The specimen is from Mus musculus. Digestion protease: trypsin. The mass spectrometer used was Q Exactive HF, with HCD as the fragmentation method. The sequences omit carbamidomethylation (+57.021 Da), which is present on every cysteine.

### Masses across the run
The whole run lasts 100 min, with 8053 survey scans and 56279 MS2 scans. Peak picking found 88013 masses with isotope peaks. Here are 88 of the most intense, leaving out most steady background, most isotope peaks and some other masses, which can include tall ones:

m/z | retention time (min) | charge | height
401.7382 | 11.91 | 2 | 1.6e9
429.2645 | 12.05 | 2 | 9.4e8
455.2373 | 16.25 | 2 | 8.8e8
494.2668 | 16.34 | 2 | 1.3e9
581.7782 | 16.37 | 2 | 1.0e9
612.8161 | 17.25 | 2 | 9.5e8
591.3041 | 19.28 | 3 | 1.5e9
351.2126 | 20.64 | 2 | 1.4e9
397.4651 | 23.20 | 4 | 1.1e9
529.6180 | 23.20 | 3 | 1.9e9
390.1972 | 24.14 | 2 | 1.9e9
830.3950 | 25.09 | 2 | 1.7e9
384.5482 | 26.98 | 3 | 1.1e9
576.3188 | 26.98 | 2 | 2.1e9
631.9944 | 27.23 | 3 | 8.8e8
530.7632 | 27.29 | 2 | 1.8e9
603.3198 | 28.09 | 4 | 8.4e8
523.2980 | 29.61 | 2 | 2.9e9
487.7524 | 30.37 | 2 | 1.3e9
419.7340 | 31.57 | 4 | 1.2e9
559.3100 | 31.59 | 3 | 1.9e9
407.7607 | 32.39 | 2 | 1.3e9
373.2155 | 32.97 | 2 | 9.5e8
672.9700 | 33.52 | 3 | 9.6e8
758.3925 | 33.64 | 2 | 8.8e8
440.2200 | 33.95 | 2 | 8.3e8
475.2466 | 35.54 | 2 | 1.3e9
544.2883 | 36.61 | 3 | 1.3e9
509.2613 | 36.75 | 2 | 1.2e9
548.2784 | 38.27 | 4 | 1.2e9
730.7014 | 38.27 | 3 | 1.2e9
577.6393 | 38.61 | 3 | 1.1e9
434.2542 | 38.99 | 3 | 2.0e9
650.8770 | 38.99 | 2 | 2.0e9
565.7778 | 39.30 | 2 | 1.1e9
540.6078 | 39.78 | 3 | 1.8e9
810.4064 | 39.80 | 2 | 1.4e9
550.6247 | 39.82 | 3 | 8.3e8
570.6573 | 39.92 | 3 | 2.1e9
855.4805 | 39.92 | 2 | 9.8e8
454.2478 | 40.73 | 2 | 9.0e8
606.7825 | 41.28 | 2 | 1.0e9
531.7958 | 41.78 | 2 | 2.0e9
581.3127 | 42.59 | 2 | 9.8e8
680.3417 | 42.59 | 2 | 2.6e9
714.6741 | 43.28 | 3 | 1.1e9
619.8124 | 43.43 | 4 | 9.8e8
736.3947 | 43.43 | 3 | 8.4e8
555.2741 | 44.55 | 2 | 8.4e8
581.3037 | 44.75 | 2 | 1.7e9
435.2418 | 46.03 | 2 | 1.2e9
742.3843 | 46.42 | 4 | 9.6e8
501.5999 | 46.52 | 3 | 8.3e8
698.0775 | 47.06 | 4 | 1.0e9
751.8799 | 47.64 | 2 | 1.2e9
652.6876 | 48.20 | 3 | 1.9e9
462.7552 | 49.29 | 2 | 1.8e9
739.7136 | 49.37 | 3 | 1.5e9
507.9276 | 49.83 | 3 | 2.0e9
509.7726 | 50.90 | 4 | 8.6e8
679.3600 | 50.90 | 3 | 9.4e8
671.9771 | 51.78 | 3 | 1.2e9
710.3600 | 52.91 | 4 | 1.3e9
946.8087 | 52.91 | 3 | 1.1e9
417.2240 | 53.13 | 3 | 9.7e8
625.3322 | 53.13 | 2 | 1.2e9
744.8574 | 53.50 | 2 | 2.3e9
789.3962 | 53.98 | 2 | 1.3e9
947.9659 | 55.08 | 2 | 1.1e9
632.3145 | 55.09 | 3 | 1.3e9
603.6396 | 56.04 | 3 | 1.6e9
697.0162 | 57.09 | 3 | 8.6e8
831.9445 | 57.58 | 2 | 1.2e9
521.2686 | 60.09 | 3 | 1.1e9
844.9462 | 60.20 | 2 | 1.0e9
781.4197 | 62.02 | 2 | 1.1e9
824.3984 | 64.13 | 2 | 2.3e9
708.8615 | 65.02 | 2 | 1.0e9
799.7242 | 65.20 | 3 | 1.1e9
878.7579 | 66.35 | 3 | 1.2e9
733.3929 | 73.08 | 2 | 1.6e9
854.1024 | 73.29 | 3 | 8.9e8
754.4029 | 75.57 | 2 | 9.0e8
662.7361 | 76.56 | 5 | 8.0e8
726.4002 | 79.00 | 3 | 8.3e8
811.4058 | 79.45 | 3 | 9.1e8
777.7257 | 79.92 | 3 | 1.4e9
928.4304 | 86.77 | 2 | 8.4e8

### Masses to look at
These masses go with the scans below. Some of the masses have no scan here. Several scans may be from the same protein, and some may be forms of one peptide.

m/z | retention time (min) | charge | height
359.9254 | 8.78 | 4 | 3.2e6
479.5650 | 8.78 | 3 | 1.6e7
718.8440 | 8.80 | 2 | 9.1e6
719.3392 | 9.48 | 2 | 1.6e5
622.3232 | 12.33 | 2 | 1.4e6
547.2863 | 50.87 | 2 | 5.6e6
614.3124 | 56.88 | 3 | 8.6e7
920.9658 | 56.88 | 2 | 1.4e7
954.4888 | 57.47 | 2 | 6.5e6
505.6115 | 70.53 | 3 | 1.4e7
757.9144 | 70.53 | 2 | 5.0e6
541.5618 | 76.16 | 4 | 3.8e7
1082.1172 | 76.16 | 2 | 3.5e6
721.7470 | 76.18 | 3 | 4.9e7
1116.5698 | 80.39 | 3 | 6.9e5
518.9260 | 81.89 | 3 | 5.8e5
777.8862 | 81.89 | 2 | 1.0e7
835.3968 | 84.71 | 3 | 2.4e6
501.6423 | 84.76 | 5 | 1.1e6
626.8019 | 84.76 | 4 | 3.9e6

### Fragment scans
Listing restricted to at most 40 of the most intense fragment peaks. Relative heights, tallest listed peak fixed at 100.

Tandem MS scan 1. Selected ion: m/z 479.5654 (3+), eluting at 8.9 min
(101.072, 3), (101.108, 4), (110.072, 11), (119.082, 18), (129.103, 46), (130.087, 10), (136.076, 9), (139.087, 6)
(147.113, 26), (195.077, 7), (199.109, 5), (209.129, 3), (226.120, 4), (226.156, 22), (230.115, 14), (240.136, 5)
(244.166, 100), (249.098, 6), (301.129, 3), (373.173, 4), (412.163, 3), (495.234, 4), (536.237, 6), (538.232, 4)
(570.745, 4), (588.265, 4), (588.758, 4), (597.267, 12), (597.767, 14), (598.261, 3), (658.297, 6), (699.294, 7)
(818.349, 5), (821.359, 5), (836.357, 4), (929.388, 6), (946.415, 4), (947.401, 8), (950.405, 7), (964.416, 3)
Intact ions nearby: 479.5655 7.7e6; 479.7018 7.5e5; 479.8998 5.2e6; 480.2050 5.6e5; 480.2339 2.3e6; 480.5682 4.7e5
Peaks accounted for: 147.113 [y1+], 244.166 [y2+], 230.115 [b2+], 495.234 [b4+], 658.297 [b5+], 821.359 [b6+], 950.405 [b7+], 597.267 [b9++], 129.103 [y1-H2O+], 130.087 [y1-NH3+], 226.156 [y2-H2O+], 588.265 [b9-H2O++], 588.758 [b9-NH3++], 301.129 [internal HY], 373.173 [internal EKD], 536.237 [internal YEKD], 101.072 [immonium Q], 101.108 [immonium K], 110.072 [immonium H], 136.076 [immonium Y], 597.767 [b9++ M+1]
Matches:
1) TQQHYYEKDPK (secure, 99%)

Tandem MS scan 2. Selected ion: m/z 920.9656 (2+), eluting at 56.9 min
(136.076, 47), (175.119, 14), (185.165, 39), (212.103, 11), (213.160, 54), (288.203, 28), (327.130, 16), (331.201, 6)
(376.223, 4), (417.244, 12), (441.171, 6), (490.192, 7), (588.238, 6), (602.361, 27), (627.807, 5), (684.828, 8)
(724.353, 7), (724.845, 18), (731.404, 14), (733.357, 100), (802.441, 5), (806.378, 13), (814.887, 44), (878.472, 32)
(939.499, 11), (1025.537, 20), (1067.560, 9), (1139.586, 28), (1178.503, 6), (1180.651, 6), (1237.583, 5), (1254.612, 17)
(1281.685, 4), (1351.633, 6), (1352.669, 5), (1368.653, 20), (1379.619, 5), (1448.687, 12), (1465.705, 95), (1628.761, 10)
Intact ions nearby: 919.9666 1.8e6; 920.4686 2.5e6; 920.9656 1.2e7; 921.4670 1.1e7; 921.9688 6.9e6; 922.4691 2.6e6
Peaks accounted for: 175.119 [y1+], 288.203 [y2+], 417.244 [y3+], 602.361 [y5+], 731.404 [y6+], 878.472 [y7+], 1025.537 [y8+], 1139.586 [y9+], 1254.612 [y10+], 627.807 [y10++], 1368.653 [y11+], 684.828 [y11++], 1465.705 [y12+], 733.357 [y12++], 1628.761 [y13+], 814.887 [y13++], 213.160 [b2+], 376.223 [b3+], 1237.583 [y10-NH3+], 1351.633 [y11-NH3+], 1448.687 [y12-NH3+], 724.353 [y12-H2O++], 724.845 [y12-NH3++], 806.378 [y13-NH3++], 185.165 [a2+], 212.103 [internal PN], 327.130 [internal PND], 441.171 [internal PNDN], 490.192 [internal YPND], 588.238 [internal PNDNF], 136.076 [immonium Y]
Matches:
1) VLYPNDNFFEGKELR (secure, 99%)

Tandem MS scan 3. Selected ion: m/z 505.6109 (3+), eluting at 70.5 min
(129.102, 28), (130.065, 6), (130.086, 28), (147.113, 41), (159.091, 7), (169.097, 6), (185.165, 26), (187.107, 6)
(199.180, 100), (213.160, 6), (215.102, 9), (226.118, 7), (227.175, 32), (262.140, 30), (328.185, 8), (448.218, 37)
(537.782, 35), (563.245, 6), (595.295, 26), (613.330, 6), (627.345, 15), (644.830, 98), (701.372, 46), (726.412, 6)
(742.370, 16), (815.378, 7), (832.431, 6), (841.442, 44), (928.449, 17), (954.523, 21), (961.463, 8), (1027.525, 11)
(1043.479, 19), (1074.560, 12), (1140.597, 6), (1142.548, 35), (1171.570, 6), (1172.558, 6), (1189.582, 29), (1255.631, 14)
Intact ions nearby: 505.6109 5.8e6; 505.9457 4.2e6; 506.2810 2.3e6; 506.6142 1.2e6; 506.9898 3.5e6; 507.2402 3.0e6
Peaks accounted for: 147.113 [y1+], 262.140 [y2+], 448.218 [y3+], 563.245 [y4+], 832.431 [y6+], 1074.560 [y8+], 537.782 [y8++], 1189.582 [y9+], 595.295 [y9++], 644.830 [y10++], 701.372 [y11++], 227.175 [b2+], 627.345 [b10++], 129.102 [y1-H2O+], 130.086 [y1-NH3+], 1171.570 [y9-H2O+], 1172.558 [y9-NH3+], 199.180 [a2+], 185.165 [internal LV-CO], 187.107 [internal VD-CO], 213.160 [internal LV], 215.102 [internal VD], 328.185 [internal LVD], 159.091 [immonium W]
Matches:
1) ILVDLERLDWDK (secure, 99%)

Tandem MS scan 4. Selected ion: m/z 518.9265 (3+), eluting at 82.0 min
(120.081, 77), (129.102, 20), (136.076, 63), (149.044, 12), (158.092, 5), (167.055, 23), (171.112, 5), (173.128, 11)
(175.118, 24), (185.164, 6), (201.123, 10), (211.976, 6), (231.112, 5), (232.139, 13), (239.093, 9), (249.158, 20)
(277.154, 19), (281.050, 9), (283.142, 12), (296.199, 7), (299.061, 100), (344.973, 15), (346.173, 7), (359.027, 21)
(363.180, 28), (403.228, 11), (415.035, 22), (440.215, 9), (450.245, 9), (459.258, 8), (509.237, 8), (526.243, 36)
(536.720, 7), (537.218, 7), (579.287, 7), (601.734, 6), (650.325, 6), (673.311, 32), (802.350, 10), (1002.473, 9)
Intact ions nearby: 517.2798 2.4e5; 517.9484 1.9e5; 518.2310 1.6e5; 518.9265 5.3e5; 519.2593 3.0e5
Peaks accounted for: 175.118 [y1+], 232.139 [y2+], 363.180 [y3+], 526.243 [y4+], 673.311 [y5+], 802.350 [y6+], 1002.473 [y8+], 277.154 [b2+], 440.215 [b3+], 158.092 [y1-NH3+], 249.158 [a2+], 173.128 [internal LS-CO], 201.123 [internal LS], 120.081 [immonium F], 136.076 [immonium Y]
Matches:
1) IYYLSLEFYMGR (secure, 99%)

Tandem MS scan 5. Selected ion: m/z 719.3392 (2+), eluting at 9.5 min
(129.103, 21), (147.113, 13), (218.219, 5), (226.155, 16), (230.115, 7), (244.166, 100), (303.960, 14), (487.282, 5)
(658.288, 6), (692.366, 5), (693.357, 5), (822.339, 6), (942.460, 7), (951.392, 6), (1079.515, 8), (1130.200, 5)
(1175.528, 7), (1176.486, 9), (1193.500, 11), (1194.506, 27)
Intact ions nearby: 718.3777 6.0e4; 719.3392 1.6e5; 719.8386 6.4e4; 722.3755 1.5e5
Against scan 1, this peptide measures about 0.99 Da heavier. Shared peaks include that scan's b2+, y1+ and y2+. Shifted by that mass: scan 1's b6+ to 822.339, b7+ to 951.392.
Peaks accounted for: 147.113 [y1+], 244.166 [y2+], 487.282 [y4+], 942.460 [y7+], 1079.515 [y8+], 230.115 [b2+], 822.339 [b6+], 951.392 [b7+], 1194.506 [b9+], 129.103 [y1-H2O+], 226.155 [y2-H2O+], 1176.486 [b9-H2O+]
Matches:
1) TQQ[Deamidated]HYYEKDPK (probable, 85%)
2) TQ[Deamidated]QHYYEKDPK (outside chance, 15%)

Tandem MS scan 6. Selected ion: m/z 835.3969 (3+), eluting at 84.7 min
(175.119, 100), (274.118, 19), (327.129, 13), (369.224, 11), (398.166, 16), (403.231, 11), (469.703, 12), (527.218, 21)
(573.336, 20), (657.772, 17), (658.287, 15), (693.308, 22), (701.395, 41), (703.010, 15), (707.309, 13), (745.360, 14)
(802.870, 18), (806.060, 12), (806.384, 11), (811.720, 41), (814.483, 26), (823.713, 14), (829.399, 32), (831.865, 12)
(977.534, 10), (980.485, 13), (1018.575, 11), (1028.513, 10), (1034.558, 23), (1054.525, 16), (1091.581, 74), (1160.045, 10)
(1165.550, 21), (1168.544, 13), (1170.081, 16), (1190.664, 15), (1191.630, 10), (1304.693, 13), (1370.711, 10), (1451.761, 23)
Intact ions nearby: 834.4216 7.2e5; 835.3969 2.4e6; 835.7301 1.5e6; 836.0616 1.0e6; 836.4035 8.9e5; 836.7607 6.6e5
Peaks accounted for: 175.119 [y1+], 403.231 [y3+], 573.336 [y5+], 701.395 [y6+], 814.483 [y7+], 977.534 [y8+], 1034.558 [y9+], 1091.581 [y10+], 1190.664 [y11+], 1304.693 [y12+], 1451.761 [y13+], 802.870 [y14++], 980.485 [y17++], 1168.544 [y20++], 811.720 [y21+++], 398.166 [b4+], 527.218 [b9++], 657.772 [b11++], 707.309 [b12++], 1165.550 [b21++], 1160.045 [y20-NH3++], 829.399 [p-H2O+++], 327.129 [internal PND]
Matches:
1) APNDFNLKDFNVGGYIQAVLDR + a calcium ion in place of two protons (+37.947 Da) (site open) (probable, 90%)

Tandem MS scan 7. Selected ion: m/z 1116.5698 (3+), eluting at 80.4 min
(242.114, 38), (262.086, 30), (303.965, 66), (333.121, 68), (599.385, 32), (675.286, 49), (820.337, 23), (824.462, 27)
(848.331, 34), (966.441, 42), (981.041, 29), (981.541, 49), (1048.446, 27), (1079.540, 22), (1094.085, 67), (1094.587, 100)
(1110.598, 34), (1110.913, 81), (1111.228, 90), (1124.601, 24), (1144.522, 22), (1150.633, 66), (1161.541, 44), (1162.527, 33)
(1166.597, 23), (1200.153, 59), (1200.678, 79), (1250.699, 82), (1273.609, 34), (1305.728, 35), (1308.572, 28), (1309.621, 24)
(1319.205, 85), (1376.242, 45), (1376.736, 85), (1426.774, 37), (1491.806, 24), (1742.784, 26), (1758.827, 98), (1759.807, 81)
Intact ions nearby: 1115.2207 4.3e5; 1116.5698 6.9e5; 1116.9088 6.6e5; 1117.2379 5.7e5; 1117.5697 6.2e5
Peaks accounted for: 599.385 [y5+], 1305.728 [y11+], 1491.806 [y12+], 824.462 [y13++], 981.041 [y16++], 1094.085 [y18++], 1150.633 [y19++], 1200.153 [y20++], 1250.699 [y21++], 1319.205 [y22++], 1376.242 [y23++], 1426.774 [y24++], 262.086 [b2+], 333.121 [b3+], 848.331 [b7+], 1048.446 [b9+], 1161.541 [b10+], 1144.522 [b10-NH3+], 820.337 [a7+], 1110.913 [p-NH3+++], 981.541 [y16++ M+1], 1094.587 [y18++ M+1], 1376.736 [y23++ M+1]
Matches:
1) TCAYTNHTVLPEALERWPVHLMETLLPR (secure, 99%)

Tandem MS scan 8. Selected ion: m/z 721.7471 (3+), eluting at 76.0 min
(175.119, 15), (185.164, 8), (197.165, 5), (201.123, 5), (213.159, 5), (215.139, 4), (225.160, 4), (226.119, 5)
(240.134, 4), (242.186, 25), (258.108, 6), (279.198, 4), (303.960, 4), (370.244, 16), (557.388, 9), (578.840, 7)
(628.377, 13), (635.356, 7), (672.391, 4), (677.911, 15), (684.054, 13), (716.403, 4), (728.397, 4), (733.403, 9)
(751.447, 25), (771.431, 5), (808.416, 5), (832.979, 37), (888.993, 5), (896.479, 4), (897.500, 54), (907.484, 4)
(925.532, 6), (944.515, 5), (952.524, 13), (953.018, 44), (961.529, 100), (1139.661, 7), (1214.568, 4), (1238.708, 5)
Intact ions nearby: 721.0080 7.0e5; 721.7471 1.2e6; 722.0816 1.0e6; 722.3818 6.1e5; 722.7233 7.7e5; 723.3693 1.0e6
Peaks accounted for: 175.119 [y1+], 557.388 [y4+], 279.198 [y4++], 578.840 [y10++], 628.377 [y11++], 677.911 [y12++], 751.447 [y13++], 832.979 [y14++], 897.500 [y15++], 961.529 [y16++], 684.054 [y17+++], 242.186 [b2+], 370.244 [b3+], 1139.661 [y10-NH3+], 888.993 [y15-NH3++], 952.524 [y16-H2O++], 953.018 [y16-NH3++], 225.160 [b2-NH3+], 215.139 [internal TL], 258.108 [internal QE]
Matches:
1) LKQEYFVVAATLQDIIRR (secure, 99%)

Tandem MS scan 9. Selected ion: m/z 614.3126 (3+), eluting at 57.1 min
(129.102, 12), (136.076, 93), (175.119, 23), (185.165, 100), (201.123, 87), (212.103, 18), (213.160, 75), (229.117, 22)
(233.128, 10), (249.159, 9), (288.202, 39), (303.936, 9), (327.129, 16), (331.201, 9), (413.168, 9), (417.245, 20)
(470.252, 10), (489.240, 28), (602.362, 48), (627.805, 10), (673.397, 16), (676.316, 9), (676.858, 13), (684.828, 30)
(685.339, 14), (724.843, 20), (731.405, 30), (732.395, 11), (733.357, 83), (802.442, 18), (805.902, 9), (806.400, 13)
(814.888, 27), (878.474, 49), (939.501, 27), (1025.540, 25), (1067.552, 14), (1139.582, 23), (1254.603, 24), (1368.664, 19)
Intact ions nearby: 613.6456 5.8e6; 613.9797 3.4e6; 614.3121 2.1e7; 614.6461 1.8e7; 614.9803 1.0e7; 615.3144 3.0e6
The same neutral mass as scan 2, in a different charge state and at about the same time. Shared peaks include that scan's y8+, y9+, y10+, y10++, y11+, y11++, y12++ and y13++.
Peaks accounted for: 175.119 [y1+], 288.202 [y2+], 417.245 [y3+], 602.362 [y5+], 731.405 [y6+], 878.474 [y7+], 1025.540 [y8+], 1139.582 [y9+], 1254.603 [y10+], 627.805 [y10++], 1368.664 [y11+], 684.828 [y11++], 733.357 [y12++], 489.240 [y12+++], 814.888 [y13++], 213.160 [b2+], 676.316 [y11-NH3++], 724.843 [y12-NH3++], 185.165 [a2+], 212.103 [internal PN], 327.129 [internal PND], 136.076 [immonium Y]
Matches:
1) VLYPNDNFFEGKELR (secure, 99%)

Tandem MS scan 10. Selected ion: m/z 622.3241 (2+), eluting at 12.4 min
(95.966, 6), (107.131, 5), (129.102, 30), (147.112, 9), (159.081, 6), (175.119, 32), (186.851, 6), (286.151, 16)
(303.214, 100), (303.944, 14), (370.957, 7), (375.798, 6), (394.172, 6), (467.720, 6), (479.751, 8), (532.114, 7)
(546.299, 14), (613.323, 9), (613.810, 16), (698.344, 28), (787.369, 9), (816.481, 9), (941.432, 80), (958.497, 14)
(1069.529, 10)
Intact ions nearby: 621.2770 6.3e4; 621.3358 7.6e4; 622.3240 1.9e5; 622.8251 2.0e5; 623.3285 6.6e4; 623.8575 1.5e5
Peaks accounted for: 175.119 [y1+], 303.214 [y2+], 546.299 [y4+], 958.497 [y8+], 479.751 [y8++], 286.151 [b2+], 698.344 [b6+], 941.432 [b8+], 1069.529 [b9+], 613.323 [p-H2O++], 613.810 [p-NH3++]
Matches:
1) [Acetyl]-SRPLSDQDKR (probable, 90%)

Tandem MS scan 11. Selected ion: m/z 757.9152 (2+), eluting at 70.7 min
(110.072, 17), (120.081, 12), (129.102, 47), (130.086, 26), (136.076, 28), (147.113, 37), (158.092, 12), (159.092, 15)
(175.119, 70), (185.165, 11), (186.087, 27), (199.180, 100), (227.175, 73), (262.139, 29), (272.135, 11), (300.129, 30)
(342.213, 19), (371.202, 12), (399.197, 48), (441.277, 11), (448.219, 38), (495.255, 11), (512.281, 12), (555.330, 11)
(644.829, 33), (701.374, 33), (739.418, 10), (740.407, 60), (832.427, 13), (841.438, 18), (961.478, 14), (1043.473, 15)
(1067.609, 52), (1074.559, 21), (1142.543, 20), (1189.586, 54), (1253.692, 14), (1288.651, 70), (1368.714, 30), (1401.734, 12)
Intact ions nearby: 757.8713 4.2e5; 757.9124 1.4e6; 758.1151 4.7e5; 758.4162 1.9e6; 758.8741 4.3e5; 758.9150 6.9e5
Same neutral mass as scan 3, at another charge and at about the same time. Recurring here: that scan's y1+, y2+, y3+, y6+, y8+, y9+, y10++ and y11++.
Peaks accounted for: 147.113 [y1+], 262.139 [y2+], 448.219 [y3+], 832.427 [y6+], 961.478 [y7+], 1074.559 [y8+], 1189.586 [y9+], 1288.651 [y10+], 644.829 [y10++], 1401.734 [y11+], 701.374 [y11++], 227.175 [b2+], 1067.609 [b9+], 1253.692 [b10+], 1368.714 [b11+], 129.102 [y1-H2O+], 130.086 [y1-NH3+], 199.180 [a2+], 159.092 [immonium W]
Matches:
1) ILVDLERLDWDK (secure, 99%)

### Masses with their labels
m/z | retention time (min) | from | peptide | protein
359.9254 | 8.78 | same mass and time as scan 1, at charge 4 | TQQHYYEKDPK | Pygm
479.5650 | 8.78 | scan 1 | TQQHYYEKDPK | Pygm
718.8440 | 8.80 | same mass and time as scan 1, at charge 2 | TQQHYYEKDPK | Pygm
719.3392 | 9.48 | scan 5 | TQQ[Deamidated]HYYEKDPK (site uncertain) | Pygm
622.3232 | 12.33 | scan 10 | [Acetyl]-SRPLSDQDKR | Pygm
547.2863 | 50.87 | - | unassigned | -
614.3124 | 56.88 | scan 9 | VLYPNDNFFEGKELR | Pygm (or a close relative)
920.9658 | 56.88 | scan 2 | VLYPNDNFFEGKELR | Pygm (or a close relative)
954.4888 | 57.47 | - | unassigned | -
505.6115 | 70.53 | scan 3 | ILVDLERLDWDK | Pygm
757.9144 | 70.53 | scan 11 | ILVDLERLDWDK | Pygm
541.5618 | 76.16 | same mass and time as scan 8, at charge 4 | LKQEYFVVAATLQDIIRR | Pygm (or a close relative)
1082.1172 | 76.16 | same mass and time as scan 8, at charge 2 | LKQEYFVVAATLQDIIRR | Pygm (or a close relative)
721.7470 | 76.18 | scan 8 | LKQEYFVVAATLQDIIRR | Pygm (or a close relative)
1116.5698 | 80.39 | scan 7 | TCAYTNHTVLPEALERWPVHLMETLLPR | Pygm
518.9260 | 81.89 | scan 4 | IYYLSLEFYMGR | Pygm (or a close relative)
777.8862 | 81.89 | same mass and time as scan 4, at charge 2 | IYYLSLEFYMGR | Pygm (or a close relative)
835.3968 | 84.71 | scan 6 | APNDFNLKDFNVGGYIQAVLDR with a calcium ion in place of two protons (+37.947 Da) (unlocalised) | Pygm
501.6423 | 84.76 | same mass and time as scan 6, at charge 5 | APNDFNLKDFNVGGYIQAVLDR plus a calcium ion in place of two protons (+37.947 Da), site not determined | Pygm
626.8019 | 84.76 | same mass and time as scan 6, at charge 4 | APNDFNLKDFNVGGYIQAVLDR + a calcium ion in place of two protons (+37.947 Da) (site open) | Pygm

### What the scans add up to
- Scans 1, 2, 3, 4, 5, 6, 7, 8, 9, 10 and 11: 8 peptides of Glycogen phosphorylase, muscle form (Pygm, Q9WUB3). These scans cover residues 2-11, 71-81, 83-94, 249-270, 279-311, 353-364 and 372-399 of its 842 residues. 3 of the peptides could also come from a close relative.